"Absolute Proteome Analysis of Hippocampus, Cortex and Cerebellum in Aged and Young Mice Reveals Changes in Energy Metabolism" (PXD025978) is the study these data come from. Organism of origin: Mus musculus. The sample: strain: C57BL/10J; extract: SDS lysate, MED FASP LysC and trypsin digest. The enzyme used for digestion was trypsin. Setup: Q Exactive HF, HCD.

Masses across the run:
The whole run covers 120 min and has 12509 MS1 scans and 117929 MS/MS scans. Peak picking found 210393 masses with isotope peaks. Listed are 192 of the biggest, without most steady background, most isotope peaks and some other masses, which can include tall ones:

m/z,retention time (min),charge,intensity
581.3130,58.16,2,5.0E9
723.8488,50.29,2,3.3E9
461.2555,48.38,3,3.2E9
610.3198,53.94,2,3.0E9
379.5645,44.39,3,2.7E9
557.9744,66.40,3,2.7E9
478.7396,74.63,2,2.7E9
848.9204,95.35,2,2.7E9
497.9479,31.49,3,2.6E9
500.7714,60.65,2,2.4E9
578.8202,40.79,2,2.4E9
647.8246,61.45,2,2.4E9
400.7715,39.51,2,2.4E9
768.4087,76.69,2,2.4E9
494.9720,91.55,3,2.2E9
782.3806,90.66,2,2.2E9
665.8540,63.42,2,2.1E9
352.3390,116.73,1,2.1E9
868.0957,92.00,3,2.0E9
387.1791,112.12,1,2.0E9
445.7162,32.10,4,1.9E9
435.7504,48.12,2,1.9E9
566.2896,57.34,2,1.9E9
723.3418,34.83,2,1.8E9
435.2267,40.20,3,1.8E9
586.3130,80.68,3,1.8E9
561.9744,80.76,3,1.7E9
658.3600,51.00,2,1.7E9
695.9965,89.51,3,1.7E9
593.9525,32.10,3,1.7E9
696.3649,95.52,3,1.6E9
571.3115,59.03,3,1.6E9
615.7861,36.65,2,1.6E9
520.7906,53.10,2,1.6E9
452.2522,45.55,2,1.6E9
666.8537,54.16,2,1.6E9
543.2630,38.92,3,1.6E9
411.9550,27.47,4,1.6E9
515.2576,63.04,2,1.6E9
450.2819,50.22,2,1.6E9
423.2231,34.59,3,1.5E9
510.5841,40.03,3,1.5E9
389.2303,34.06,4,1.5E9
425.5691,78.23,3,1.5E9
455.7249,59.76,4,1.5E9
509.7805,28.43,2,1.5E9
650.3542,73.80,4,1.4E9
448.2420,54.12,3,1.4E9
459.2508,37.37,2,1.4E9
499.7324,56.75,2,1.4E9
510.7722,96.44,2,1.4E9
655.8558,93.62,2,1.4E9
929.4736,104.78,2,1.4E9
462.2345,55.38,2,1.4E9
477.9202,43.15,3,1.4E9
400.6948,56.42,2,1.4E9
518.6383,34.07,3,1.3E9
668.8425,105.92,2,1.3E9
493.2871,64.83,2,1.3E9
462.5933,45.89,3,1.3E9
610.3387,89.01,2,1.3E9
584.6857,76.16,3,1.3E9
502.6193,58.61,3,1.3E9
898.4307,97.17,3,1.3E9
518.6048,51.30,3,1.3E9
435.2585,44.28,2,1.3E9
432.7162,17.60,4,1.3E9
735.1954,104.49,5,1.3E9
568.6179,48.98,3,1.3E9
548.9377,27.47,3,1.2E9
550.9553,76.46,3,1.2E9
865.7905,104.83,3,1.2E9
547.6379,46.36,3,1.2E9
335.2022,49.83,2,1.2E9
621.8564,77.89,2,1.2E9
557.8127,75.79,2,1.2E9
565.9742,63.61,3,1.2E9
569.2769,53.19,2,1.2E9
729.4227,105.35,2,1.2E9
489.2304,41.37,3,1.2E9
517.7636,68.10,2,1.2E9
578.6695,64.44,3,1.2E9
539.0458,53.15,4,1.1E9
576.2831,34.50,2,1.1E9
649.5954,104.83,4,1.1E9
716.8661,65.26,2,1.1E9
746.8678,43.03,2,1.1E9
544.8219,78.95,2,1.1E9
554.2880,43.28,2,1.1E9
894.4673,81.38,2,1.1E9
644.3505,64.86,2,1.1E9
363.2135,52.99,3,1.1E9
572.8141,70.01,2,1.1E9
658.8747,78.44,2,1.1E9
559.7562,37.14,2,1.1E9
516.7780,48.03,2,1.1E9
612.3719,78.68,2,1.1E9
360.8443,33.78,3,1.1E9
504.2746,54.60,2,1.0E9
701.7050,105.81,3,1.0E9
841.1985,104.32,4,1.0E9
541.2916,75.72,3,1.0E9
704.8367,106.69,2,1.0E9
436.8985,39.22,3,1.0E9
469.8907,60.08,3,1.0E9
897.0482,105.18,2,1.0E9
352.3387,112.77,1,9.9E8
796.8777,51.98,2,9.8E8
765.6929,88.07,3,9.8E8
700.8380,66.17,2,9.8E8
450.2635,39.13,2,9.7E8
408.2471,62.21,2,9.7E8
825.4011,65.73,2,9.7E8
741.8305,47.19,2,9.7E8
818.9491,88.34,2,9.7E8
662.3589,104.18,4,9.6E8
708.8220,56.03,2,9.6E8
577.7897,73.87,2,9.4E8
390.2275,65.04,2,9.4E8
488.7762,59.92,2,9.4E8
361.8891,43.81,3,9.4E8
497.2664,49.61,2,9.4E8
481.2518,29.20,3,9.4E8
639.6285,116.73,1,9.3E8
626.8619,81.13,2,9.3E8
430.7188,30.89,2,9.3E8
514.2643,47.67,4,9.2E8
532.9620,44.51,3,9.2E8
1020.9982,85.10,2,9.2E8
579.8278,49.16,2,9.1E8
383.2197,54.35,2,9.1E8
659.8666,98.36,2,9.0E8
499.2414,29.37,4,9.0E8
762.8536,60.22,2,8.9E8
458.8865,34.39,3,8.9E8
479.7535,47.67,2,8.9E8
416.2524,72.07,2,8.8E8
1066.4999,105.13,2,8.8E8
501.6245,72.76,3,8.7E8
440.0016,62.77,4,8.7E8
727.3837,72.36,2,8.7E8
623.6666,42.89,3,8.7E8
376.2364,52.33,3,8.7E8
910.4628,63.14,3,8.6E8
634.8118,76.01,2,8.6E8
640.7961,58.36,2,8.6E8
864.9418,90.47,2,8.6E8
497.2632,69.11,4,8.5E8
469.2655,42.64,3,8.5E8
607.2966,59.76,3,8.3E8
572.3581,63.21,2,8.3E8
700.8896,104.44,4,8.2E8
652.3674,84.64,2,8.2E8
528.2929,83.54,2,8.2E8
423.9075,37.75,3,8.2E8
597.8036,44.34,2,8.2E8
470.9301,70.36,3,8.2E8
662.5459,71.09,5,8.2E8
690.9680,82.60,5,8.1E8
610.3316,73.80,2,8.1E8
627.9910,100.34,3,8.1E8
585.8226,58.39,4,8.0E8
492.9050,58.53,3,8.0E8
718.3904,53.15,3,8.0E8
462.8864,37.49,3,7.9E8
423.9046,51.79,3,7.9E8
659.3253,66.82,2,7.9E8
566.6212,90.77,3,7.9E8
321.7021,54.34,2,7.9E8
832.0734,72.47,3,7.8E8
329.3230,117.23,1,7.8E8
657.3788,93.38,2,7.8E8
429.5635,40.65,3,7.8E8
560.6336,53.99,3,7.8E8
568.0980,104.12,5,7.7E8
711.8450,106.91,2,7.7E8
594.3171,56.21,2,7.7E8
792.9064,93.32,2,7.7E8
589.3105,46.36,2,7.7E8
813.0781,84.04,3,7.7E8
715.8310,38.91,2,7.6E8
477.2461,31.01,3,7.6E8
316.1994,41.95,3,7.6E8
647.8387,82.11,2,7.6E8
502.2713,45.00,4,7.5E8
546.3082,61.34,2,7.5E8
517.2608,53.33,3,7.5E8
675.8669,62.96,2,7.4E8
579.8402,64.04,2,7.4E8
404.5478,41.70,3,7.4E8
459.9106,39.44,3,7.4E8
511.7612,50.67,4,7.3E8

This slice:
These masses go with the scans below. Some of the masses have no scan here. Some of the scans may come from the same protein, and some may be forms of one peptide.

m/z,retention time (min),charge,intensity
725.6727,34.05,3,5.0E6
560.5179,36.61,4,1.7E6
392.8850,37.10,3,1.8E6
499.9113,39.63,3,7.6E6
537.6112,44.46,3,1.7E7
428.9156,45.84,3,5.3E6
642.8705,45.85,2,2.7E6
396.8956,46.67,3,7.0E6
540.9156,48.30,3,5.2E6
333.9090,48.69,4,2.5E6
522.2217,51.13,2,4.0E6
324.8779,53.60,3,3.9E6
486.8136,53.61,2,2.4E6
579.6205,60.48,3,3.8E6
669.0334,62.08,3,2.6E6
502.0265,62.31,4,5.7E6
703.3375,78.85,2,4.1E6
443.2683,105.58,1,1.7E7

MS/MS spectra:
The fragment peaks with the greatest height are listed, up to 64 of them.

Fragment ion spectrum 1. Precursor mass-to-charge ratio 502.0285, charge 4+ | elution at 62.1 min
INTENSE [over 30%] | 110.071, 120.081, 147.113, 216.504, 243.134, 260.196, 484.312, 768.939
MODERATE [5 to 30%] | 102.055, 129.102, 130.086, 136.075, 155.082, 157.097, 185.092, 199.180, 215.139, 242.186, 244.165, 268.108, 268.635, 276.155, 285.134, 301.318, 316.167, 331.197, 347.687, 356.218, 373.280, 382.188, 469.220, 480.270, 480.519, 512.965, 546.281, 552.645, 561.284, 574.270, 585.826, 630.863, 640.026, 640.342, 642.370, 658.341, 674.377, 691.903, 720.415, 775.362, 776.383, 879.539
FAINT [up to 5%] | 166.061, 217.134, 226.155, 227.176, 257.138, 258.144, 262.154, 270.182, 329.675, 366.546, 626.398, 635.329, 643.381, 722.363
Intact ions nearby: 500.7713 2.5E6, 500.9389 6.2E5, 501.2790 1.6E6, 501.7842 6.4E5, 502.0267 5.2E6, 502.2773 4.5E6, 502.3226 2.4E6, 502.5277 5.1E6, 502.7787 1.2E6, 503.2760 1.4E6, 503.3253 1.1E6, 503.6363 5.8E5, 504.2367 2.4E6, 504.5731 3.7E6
Identified fragments:
- 147.113: y1+
- 768.939: y15++
- 110.071: H immonium
- 120.081: F immonium
- 129.102: y1-H2O+
- 642.370: y12++
- 658.341: y6+
- 585.826: y11++
- 130.086: y1-NH3+
- 157.097: a2+
- 720.415: y14++
- 382.188: int(PFH)
- 512.965: y15+++
- 480.270: y18++++
- 674.377: b13++
- 561.284: y5+
- 102.055: E immonium
- 691.903: y13++
- 185.092: b2+
- 469.220: b4+
- 480.519: y18++++ iso1
- 640.026: y18+++
- 276.155: y2+
- 258.144: y2-H2O+
- 722.363: b7+
- 270.182: int(GVL)
- 329.675: y6++
- 635.329: int(PFHPGV)
First choice: SPFHPGVLGSRVLPPSTEK
Certainty: firm, 99%
Protein: RIKEN cDNA 2900026A02 gene (2900026A02Rik, A0A1D5RLN6)

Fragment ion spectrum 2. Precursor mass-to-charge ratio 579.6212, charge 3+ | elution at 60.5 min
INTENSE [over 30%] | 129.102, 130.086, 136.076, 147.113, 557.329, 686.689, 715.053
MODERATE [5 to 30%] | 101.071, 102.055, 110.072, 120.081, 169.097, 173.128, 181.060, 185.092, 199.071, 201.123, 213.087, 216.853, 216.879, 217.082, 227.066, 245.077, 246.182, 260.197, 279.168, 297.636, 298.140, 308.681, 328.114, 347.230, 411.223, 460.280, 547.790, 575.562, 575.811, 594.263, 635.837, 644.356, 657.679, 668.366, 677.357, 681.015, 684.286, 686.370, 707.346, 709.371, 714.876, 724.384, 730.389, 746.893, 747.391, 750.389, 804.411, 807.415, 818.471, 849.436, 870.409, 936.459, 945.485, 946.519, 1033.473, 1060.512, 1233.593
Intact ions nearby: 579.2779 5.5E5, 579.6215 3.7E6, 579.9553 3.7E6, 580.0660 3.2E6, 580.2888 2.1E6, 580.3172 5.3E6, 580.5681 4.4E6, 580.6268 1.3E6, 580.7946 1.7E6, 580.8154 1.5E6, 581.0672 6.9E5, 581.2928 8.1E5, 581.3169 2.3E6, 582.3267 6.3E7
Identified fragments:
- 136.076: Y immonium
- 147.113: y1+
- 557.329: y5+
- 129.102: y1-H2O+
- 130.086: y1-NH3+
- 260.197: y2+
- 747.391: y12++ iso1
- 746.893: y12++
- 298.140: int(EPA)
- 707.346: b6-H2O+
- 102.055: a1+
- 594.263: b5-H2O+
- 870.409: b7-H2O+
- 849.436: y7+
- 686.370: y6+
- 227.066: b2-H2O+
- 411.223: int(PAEL)
- 217.082: a2+
- 213.087: int(DP)
- 279.168: y5++
- 169.097: int(PA)
- 668.366: y6-H2O+
- 185.092: int(DP-CO)
- 297.636: b5-H2O++
- 460.280: y4+
- 1033.473: b8-H2O+
- 804.411: y13++
- 245.077: b2+
- 807.415: int(PNRLYY)
First choice: EDPNRLYYEPAELK
Certainty: firm, 99%
Protein: Phosphorylase b kinase regulatory subunit alpha, skeletal muscle isoform (Phka1, P18826)

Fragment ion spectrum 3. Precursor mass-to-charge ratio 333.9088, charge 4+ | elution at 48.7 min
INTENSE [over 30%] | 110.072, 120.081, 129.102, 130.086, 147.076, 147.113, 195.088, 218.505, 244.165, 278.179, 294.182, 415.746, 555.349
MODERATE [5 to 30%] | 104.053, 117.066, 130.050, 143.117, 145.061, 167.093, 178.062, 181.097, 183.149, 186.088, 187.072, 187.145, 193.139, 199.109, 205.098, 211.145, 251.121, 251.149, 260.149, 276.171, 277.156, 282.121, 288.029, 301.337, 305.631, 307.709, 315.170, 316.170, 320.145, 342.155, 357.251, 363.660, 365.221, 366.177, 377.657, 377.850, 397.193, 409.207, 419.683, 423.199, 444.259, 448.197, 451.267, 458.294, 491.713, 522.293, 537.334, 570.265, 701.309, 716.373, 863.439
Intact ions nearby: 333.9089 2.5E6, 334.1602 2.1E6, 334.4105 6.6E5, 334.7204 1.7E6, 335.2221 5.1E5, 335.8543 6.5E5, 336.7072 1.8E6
Identified fragments:
- 110.072: H immonium
- 120.081: F immonium
- 129.102: y1-H2O+
- 294.182: y2+
- 147.113: y1+
- 130.086: y1-NH3+
- 117.066: a2+
- 104.053: M immonium
- 145.061: b2+
- 377.850: y9+++
- 522.293: y4+
- 423.199: int(GHLD)
- 409.207: y3+
- 276.171: y2-H2O+
- 282.121: int(SGH)
- 366.177: int(HLD)
- 716.373: y6+
- 277.156: y2-NH3+
- 342.155: int(FGH)
- 863.439: y7+
First choice: GSGHMFGHLDFK
Certainty: firm, 99%
Protein: Ras-specific guanine nucleotide-releasing factor 2 (Rasgrf2, P70392)

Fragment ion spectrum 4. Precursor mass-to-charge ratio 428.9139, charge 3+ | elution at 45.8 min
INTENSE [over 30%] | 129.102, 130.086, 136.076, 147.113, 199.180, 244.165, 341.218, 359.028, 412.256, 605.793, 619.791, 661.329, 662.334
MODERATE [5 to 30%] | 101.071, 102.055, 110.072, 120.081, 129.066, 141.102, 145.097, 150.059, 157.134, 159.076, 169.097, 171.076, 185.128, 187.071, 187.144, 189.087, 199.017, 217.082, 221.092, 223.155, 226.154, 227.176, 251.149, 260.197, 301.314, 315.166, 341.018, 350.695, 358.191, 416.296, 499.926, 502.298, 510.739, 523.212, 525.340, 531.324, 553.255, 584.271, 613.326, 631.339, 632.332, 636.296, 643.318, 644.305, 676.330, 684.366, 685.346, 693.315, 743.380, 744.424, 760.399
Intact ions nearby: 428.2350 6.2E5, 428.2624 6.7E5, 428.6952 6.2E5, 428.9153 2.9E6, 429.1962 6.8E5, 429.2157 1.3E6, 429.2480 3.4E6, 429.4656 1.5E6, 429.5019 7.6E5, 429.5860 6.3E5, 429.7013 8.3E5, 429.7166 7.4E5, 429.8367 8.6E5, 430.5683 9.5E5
Identified fragments:
- 341.218: y3+
- 129.102: y1-H2O+
- 147.113: y1+
- 412.256: y4+
- 130.086: y1-NH3+
- 661.329: b6+
- 244.165: y2+
- 760.399: b7+
- 120.081: F immonium
- 525.340: y5+
- 644.305: b6-NH3+
- 226.154: b2+
- 643.318: b6-H2O+
First choice: KPFSSNVIAPPK
Certainty: firm, 99%
Protein: Cytoplasmic polyadenylation element-binding protein 3 (Cpeb3, Q7TN99)

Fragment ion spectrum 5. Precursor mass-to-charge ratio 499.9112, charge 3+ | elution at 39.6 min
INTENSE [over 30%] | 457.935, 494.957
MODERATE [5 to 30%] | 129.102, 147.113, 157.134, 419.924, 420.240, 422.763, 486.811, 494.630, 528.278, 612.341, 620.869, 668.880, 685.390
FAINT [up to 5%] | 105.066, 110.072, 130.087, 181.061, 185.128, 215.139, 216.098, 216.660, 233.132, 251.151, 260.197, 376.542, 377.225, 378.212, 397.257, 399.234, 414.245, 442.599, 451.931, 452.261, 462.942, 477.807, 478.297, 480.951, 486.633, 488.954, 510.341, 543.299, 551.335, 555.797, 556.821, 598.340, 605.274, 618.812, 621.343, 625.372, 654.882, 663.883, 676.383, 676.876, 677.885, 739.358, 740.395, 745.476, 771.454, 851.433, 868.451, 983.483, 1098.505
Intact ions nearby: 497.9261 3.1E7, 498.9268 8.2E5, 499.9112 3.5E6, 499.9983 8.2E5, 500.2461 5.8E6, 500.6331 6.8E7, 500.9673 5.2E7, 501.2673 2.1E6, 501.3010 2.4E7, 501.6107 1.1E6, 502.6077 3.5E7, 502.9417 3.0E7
Identified fragments:
- 157.134: a2+
- 129.102: y1-H2O+
- 147.113: y1+
- 130.087: y1-NH3+
- 185.128: b2+
- 1098.505: y9+
- 397.257: y3+
- 260.197: y2+
- 740.395: y6+
- 110.072: H immonium
- 510.341: y4+
- 983.483: y8+
- 625.372: y5+
- 851.433: y7-NH3+
- 868.451: y7+
- 605.274: y10-NH3++
First choice: ALSQDDQDDIHLK
Certainty: good, 90%
Protein: Ras-specific guanine nucleotide-releasing factor 2 (Rasgrf2, P70392)

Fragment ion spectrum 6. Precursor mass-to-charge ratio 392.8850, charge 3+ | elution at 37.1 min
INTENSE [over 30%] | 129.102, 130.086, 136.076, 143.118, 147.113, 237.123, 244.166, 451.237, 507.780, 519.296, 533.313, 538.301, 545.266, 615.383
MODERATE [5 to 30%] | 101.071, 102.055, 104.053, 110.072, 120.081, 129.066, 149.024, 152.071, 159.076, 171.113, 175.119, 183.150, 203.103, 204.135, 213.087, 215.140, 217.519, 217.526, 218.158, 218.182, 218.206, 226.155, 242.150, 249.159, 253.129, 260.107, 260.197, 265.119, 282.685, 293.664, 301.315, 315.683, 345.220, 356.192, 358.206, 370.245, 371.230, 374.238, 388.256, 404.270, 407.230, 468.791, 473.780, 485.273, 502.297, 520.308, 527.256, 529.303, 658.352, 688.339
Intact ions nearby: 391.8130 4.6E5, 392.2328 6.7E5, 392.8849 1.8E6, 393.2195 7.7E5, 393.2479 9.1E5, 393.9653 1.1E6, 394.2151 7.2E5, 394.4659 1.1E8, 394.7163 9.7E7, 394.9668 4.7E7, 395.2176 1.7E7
Identified fragments:
- 147.113: y1+
- 129.102: y1-H2O+
- 130.086: y1-NH3+
- 538.301: y9++
- 545.266: b5+
- 519.296: y4+
- 104.053: M immonium
- 260.197: y2+
- 658.352: b6+
- 371.230: y3-NH3+
- 101.071: Q immonium
- 527.256: b5-H2O+
- 102.055: E immonium
- 473.780: y8++
- 203.103: a2+
- 370.245: y3-H2O+
- 388.256: y3+
- 213.087: b2-H2O+
First choice: TERTGIMQLK
Certainty: firm, 99%
Protein: Phosphorylase b kinase regulatory subunit alpha, skeletal muscle isoform (Phka1, P18826)

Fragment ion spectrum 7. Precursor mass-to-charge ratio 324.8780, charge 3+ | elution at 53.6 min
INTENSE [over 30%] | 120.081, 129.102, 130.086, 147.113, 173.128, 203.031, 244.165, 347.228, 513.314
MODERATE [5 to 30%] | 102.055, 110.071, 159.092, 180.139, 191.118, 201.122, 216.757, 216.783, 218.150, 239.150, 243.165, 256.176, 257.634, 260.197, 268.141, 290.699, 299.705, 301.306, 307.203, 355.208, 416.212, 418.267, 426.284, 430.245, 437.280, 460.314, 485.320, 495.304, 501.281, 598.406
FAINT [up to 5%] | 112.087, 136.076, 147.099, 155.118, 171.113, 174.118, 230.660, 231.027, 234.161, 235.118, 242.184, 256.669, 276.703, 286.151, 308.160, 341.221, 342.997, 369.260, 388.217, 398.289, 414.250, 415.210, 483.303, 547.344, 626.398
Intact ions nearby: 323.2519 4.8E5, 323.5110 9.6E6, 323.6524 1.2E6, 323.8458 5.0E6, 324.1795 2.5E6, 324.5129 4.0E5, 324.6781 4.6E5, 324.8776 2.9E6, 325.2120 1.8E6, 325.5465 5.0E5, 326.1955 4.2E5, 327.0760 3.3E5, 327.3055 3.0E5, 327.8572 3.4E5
Identified fragments:
- 120.081: b2-NH3++
- 147.113: y1+
- 347.228: y3+
- 513.314: b5+
- 130.086: y1-NH3+
- 129.102: y1-H2O+
- 173.128: int(SL-CO)
- 239.150: b2-NH3+
- 495.304: b5-H2O+
- 485.320: a5+
- 260.197: y2+
- 426.284: b4+
- 256.176: b2+
- 201.122: int(SL)
- 460.314: y4+
- 437.280: y8++
- 598.406: a6+
- 112.087: R-NH3 immonium
- 398.289: a4+
- 230.660: y4++
- 242.184: y2-H2O+
- 369.260: b3+
- 547.344: y5+
- 174.118: y3++
- 626.398: b6+
- 171.113: int(LG)
First choice: VRLGSLSLK
Certainty: firm, 99%
Protein: Ras-specific guanine nucleotide-releasing factor 2 (Rasgrf2, P70392)

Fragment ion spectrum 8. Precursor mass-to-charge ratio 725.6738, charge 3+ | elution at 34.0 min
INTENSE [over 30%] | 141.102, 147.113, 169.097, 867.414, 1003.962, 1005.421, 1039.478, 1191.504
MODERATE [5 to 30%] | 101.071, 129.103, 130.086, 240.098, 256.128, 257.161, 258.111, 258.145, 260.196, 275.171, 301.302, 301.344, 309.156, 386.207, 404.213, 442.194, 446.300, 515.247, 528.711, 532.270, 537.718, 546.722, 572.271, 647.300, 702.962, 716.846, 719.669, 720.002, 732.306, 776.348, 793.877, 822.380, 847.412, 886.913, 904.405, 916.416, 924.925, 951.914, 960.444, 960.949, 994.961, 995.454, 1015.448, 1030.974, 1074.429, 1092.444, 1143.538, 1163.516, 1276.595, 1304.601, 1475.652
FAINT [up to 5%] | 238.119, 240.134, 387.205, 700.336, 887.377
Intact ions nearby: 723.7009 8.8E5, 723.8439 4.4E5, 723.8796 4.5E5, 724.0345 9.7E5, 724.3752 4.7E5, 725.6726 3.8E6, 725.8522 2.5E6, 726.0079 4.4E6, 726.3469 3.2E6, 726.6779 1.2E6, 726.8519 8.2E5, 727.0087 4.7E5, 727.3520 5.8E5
Identified fragments:
- 1003.962: y17++
- 141.102: a2+
- 169.097: b2+
- 1039.478: y18++
- 147.113: y1+
- 867.414: y14++
- 960.949: y16++ iso1
- 924.925: y15++
- 720.002: prec-NH3+++
- 129.103: y1-H2O+
- 995.454: y17-NH3++
- 960.444: y16++
- 256.128: b3+
- 130.086: y1-NH3+
- 532.270: y4+
- 258.145: y2-NH3+
- 1030.974: y18-NH3++
- 275.171: y2+
- 776.348: y6+
- 719.669: prec-H2O+++
- 442.194: b5+
- 515.247: y4-NH3+
- 647.300: y5+
- 101.071: Q immonium
- 257.161: y2-H2O+
- 1143.538: b11+
- 309.156: b4-H2O+
- 240.098: int(QE-H2O)
- 386.207: y3-H2O+
- 793.877: y13++
- 904.405: y7+
- 822.380: b15++
- 994.961: y17-H2O++
- 258.111: int(QE)
- 404.213: y3+
- 916.416: y15-NH3++
- 238.119: b3-H2O+
- 700.336: b13++
- 887.377: y7-NH3+
First choice: PASADFQRAAQQQEDQEQK
Certainty: firm, 99%
Protein: Immunoglobulin-binding protein 1 (Igbp1, Q61249)

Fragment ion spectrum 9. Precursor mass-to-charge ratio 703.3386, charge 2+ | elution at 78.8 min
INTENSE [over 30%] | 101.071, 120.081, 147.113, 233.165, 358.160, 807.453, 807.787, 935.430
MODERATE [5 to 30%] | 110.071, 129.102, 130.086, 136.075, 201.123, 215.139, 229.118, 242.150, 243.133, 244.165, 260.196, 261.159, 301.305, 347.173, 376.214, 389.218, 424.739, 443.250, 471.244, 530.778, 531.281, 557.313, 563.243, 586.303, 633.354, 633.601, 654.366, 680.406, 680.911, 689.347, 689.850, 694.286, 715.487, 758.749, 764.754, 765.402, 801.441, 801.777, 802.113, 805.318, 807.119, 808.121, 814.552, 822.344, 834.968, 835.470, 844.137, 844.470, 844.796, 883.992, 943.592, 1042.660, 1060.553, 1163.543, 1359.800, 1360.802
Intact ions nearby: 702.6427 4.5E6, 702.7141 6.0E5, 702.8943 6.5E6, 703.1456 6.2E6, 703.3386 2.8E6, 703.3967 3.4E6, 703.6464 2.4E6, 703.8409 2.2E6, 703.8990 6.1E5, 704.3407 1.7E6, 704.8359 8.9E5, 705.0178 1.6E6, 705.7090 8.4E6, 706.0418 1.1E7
Identified fragments:
- 101.071: Q immonium
- 358.160: b3+
- 935.430: y8+
- 147.113: y1+
- 215.139: a2+
- 129.102: y1-H2O+
- 822.344: y7+
- 130.086: y1-NH3+
- 1163.543: y10+
- 243.133: b2+
- 694.286: y6+
- 805.318: y7-NH3+
- 443.250: a4+
- 244.165: y2+
- 471.244: b4+
- 563.243: y5+
- 347.173: y3+
First choice: LEDIIQMTDCPK
Certainty: firm, 99%
Protein: Ras-specific guanine nucleotide-releasing factor 2 (Rasgrf2, P70392)
Further peaks fit a co-eluting peptide: FLQPGSQRKPPPDGPYVEVVRTVLK (4+), giving y2+ 260.196, b2+ 261.159, b3+ 389.218, y7+ 814.552, y8+ 943.592, y9+ 1042.660, y12+ 1359.800

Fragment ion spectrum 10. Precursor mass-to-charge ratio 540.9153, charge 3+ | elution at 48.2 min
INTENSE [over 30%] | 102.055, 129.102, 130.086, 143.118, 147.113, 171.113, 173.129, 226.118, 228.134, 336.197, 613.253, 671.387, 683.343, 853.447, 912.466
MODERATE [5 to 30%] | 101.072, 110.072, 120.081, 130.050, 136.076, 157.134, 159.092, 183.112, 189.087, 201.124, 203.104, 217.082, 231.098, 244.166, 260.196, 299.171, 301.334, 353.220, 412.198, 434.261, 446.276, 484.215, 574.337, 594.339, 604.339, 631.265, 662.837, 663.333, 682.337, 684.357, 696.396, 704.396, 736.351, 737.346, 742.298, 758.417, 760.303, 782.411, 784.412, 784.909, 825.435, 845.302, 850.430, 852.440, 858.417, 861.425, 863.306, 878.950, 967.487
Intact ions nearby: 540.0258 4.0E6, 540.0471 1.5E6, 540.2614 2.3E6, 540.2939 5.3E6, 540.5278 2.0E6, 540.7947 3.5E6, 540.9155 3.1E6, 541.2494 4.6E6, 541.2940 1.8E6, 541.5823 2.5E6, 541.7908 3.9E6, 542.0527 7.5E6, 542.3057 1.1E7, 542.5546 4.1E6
Identified fragments:
- 147.113: y1+
- 671.387: y5+
- 613.253: b5-H2O+
- 336.197: y5++
- 102.055: a1+
- 129.102: y1-H2O+
- 130.086: y1-NH3+
- 159.092: W immonium
- 231.098: a2+
- 742.298: b6-H2O+
- 484.215: b4-H2O+
- 412.198: int(PQW)
- 446.276: y3+
- 737.346: y12-H2O++
- 758.417: y6+
- 631.265: b5+
- 260.196: y2+
- 760.303: b6+
- 845.302: b7-H2O+
- 861.425: y7+
- 574.337: y4+
- 101.072: Q immonium
First choice: EERSEECSPQWLK
Certainty: firm, 99%
Protein: RIKEN cDNA 2900026A02 gene (2900026A02Rik, A0A1D5RLN6)
Further peaks fit a co-eluting peptide: AVSEYVSSIK (2+), giving b2+ 171.113, y4+ 434.261, b7+ 736.351, y7+ 825.435, y8+ 912.466

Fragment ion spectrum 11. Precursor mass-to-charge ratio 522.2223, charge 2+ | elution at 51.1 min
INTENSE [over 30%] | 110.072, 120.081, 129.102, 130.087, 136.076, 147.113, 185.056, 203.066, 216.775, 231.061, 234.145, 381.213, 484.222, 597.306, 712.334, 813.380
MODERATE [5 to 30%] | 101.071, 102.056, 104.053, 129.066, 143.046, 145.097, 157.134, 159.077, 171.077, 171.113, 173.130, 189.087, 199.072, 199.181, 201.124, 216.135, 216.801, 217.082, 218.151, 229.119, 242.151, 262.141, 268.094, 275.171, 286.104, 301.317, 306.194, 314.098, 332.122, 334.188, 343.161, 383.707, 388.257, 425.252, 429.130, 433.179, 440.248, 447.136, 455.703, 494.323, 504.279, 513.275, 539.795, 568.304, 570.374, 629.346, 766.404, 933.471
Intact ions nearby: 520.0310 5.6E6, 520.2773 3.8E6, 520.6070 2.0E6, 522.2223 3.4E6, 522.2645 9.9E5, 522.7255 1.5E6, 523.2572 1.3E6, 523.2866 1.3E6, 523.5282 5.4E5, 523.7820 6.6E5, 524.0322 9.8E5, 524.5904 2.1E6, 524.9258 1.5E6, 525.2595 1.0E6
Identified fragments:
- 147.113: y1+
- 231.061: b2+
- 484.222: y4+
- 129.102: y1-H2O+
- 203.066: a2+
- 712.334: y6+
- 597.306: y5+
- 813.380: y7+
- 234.145: y2+
- 381.213: y3+
- 130.087: y1-NH3+
- 120.081: F immonium
- 217.082: int(DT)
- 216.135: y2-H2O+
- 189.087: int(DT-CO)
- 455.703: y8-H2O++
- 314.098: b3-H2O+
- 201.124: int(DI-CO)
- 229.119: int(DI)
- 199.072: int(DT-H2O)
- 447.136: b4+
- 429.130: b4-H2O+
First choice: DDTDICFSK
Certainty: firm, 99%
Protein: Ras-specific guanine nucleotide-releasing factor 2 (Rasgrf2, P70392)

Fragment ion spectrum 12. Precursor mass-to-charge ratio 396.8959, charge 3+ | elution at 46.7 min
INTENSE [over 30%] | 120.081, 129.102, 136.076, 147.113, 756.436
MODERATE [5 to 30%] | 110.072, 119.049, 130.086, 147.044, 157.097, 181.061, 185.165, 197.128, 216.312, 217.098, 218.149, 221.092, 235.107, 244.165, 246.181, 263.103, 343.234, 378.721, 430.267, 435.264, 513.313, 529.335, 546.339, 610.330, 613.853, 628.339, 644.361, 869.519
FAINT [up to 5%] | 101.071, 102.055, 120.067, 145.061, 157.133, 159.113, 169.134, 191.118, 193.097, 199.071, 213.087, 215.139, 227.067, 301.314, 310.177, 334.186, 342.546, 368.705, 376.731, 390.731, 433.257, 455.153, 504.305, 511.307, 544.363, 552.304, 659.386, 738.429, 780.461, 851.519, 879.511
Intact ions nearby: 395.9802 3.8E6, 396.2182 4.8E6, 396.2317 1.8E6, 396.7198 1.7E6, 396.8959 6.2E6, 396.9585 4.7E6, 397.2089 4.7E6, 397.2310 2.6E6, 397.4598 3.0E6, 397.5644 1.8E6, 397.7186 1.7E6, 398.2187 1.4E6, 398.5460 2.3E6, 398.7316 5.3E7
Identified fragments:
- 136.076: Y immonium
- 756.436: y7+
- 129.102: y1-H2O+
- 147.113: y1+
- 378.721: y7++
- 130.086: y1-NH3+
- 513.313: y10++
- 435.264: y8++
- 157.097: int(GV)
- 221.092: b2+
- 610.330: int(PDRGIA)
- 869.519: y8+
- 218.149: y2+
- 193.097: a2+
- 213.087: int(PD)
- 738.429: y7-H2O+
- 659.386: y6+
- 504.305: y10-H2O++
First choice: YGVLPDRGIAK
Certainty: firm, 99%
Protein: Immunoglobulin-binding protein 1 (Igbp1, Q61249)

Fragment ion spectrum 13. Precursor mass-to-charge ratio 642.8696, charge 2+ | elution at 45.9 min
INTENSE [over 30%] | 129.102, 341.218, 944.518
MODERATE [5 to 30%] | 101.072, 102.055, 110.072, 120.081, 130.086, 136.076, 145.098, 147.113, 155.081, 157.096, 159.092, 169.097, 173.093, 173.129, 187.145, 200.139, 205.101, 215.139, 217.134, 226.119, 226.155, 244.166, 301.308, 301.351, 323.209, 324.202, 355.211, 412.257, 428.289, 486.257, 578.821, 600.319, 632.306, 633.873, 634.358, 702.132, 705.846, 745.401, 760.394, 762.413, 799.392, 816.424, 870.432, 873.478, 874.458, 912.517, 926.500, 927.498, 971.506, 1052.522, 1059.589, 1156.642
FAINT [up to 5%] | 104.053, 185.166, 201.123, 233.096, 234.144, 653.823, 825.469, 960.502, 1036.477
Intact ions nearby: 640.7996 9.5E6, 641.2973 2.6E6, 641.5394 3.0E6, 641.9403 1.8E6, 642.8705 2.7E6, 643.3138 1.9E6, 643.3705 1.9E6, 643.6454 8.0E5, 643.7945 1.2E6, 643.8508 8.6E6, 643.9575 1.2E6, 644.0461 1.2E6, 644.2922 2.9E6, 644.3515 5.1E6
The same neutral mass as scan 4, in a different charge state and at about the same time. The peaks in common include that scan's b2+, b7+, y1+, y2+, y3+ and y4+.
Identified fragments:
- 341.218: y3+
- 129.102: y1-H2O+
- 944.518: b9+
- 244.166: y2+
- 147.113: y1+
- 1156.642: y11+
- 634.358: prec-NH3++
- 226.155: b2+
- 412.257: y4+
- 578.821: y11++
- 873.478: b8+
- 912.517: y9+
- 1059.589: y10+
- 633.873: prec-H2O++
- 130.086: y1-NH3+
- 760.394: b7+
- 632.306: int(PFSSNV)
- 927.498: b9-NH3+
- 926.500: b9-H2O+
- 120.081: F immonium
- 355.211: b3-H2O+
- 323.209: y3-H2O+
- 169.097: int(AP)
First choice: KPFSSNVIAPPK
Certainty: firm, 99%
Protein: Cytoplasmic polyadenylation element-binding protein 3 (Cpeb3, Q7TN99)

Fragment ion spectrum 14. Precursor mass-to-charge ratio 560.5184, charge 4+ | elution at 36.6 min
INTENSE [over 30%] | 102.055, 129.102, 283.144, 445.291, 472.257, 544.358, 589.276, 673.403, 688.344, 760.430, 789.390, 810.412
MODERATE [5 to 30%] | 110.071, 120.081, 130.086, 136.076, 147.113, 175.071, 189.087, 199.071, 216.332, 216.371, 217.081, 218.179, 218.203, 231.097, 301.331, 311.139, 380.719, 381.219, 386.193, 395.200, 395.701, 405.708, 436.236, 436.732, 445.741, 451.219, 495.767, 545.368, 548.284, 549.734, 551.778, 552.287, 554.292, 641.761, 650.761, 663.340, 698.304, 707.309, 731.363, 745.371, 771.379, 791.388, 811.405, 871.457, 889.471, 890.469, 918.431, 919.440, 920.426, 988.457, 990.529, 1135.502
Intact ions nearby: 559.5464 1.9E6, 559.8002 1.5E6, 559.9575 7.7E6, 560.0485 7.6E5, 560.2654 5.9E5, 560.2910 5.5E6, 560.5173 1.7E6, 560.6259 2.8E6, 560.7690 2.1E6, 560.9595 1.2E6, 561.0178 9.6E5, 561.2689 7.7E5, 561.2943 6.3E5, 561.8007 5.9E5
Identified fragments:
- 102.055: E immonium
- 129.102: y1-H2O+
- 472.257: y4+
- 147.113: y1+
- 641.761: b12-H2O++
- 130.086: y1-NH3+
- 698.304: b13-H2O++
- 110.071: H immonium
- 175.071: a2+
- 650.761: b12++
- 707.309: b13++
First choice: DSPREETACHSSLPEKPPMK
Certainty: tentative, 60%
Protein: Immunoglobulin-binding protein 1 (Igbp1, Q61249), if the peptide is right

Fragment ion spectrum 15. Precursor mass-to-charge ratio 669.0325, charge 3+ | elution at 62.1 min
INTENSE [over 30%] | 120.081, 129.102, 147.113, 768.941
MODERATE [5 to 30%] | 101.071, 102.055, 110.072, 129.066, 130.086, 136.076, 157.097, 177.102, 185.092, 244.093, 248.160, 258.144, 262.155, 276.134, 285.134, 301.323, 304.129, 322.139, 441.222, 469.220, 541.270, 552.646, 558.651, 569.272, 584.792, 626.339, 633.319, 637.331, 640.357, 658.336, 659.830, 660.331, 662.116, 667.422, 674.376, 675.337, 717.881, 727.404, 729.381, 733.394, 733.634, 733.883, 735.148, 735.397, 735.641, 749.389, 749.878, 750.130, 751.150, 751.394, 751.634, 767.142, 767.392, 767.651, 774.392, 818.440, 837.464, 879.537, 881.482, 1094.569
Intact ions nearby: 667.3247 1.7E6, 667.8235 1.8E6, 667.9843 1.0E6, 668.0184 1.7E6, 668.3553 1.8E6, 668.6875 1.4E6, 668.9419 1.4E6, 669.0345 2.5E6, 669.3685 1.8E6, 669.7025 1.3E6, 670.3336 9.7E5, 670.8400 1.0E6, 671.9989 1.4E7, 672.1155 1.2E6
Same neutral mass as scan 1, in a different charge state and at about the same time. Recurring here: scan 1's b2+, b4+, b13++, y1+, y6+ and y15++.
Identified fragments:
- 120.081: F immonium
- 768.941: y15++
- 147.113: y1+
- 129.102: y1-H2O+
- 110.072: H immonium
- 658.336: y6+
- 130.086: y1-NH3+
- 469.220: b4+
- 441.222: a4+
- 157.097: a2+
- 185.092: b2+
- 102.055: E immonium
- 558.651: y16+++
- 674.376: b13++
- 837.464: y16++
- 258.144: y2-H2O+
First choice: SPFHPGVLGSRVLPPSTEK
Certainty: good, 90%
Protein: RIKEN cDNA 2900026A02 gene (2900026A02Rik, A0A1D5RLN6)

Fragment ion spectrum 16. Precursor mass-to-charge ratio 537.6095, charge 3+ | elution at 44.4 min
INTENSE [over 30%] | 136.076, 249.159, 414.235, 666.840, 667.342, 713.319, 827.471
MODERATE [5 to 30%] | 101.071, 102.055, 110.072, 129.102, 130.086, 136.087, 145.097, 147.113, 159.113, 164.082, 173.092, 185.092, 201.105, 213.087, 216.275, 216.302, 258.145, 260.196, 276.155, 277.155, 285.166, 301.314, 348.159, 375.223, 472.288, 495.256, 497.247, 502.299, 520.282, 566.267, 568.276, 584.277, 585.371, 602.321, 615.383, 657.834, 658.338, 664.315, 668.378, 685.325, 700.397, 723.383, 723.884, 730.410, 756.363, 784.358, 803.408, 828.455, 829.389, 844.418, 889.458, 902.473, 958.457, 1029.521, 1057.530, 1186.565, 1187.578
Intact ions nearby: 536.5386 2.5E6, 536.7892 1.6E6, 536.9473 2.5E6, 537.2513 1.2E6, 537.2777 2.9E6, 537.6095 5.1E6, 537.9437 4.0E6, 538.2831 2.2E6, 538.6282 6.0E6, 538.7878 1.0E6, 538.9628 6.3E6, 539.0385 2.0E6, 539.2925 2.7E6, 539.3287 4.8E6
Identified fragments:
- 713.319: b6+
- 414.235: y7++
- 147.113: y1+
- 129.102: y1-H2O+
- 784.358: b7+
- 130.086: y1-NH3+
- 730.410: y6+
- 497.247: b4+
- 102.055: E immonium
- 756.363: a7+
- 615.383: y5+
- 685.325: a6+
- 584.277: b5+
- 101.071: Q immonium
- 260.196: y2+
- 285.166: b2+
- 566.267: b5-H2O+
- 348.159: b6-H2O++
- 568.276: int(PDLNQ)
- 502.299: y4+
First choice: RQPDSEAPDLNQLK
Certainty: firm, 99%
Protein: RIKEN cDNA 2900026A02 gene (2900026A02Rik, A0A1D5RLN6)

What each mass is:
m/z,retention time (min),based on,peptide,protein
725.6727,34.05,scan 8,PASADFQRAAQQQEDQEQK,Igbp1
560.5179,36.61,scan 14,DSPREETACHSSLPEKPPMK (uncertain),"Igbp1, if the peptide is right"
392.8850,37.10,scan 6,TERTGIMQLK,Phka1
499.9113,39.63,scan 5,ALSQDDQDDIHLK,Rasgrf2
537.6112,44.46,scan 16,RQPDSEAPDLNQLK,RIKEN cDNA 2900026A02 gene (A0A1D5RLN6)
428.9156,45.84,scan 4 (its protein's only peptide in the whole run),KPFSSNVIAPPK,Cpeb3 (rests on one peptide)
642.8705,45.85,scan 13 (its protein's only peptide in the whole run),KPFSSNVIAPPK,Cpeb3 (rests on one peptide)
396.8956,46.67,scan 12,YGVLPDRGIAK,Igbp1
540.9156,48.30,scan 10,EERSEECSPQWLK,RIKEN cDNA 2900026A02 gene (A0A1D5RLN6)
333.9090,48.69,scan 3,GSGHMFGHLDFK,Rasgrf2
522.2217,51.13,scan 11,DDTDICFSK,Rasgrf2
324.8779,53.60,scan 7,VRLGSLSLK,Rasgrf2
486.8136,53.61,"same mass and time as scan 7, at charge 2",VRLGSLSLK,Rasgrf2
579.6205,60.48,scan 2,EDPNRLYYEPAELK,Phka1
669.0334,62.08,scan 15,SPFHPGVLGSRVLPPSTEK,RIKEN cDNA 2900026A02 gene (A0A1D5RLN6)
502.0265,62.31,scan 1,SPFHPGVLGSRVLPPSTEK,RIKEN cDNA 2900026A02 gene (A0A1D5RLN6)
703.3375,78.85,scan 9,LEDIIQMTDCPK,Rasgrf2
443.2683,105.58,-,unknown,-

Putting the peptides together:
- Scans 1, 10, 15 and 16: 3 peptides of RIKEN cDNA 2900026A02 gene (2900026A02Rik, A0A1D5RLN6). These scans cover residues 85-98 and 339-370 of its 385 residues.
- Scans 2 and 6: 2 peptides of Phosphorylase b kinase regulatory subunit alpha, skeletal muscle isoform (Phka1, P18826). These scans cover residues 306-319 and 998-1007 of its 1241 residues.
- Scans 3, 5, 7, 9 and 11: 5 peptides of Ras-specific guanine nucleotide-releasing factor 2 (Rasgrf2, P70392). These scans cover residues 480-488, 542-553, 621-629 and 922-946 of its 1189 residues.
- Scans 8 and 12: 2 peptides of Immunoglobulin-binding protein 1 (Igbp1, Q61249). These scans cover residues 278-307 of its 340 residues. Scan 14 may belong here too.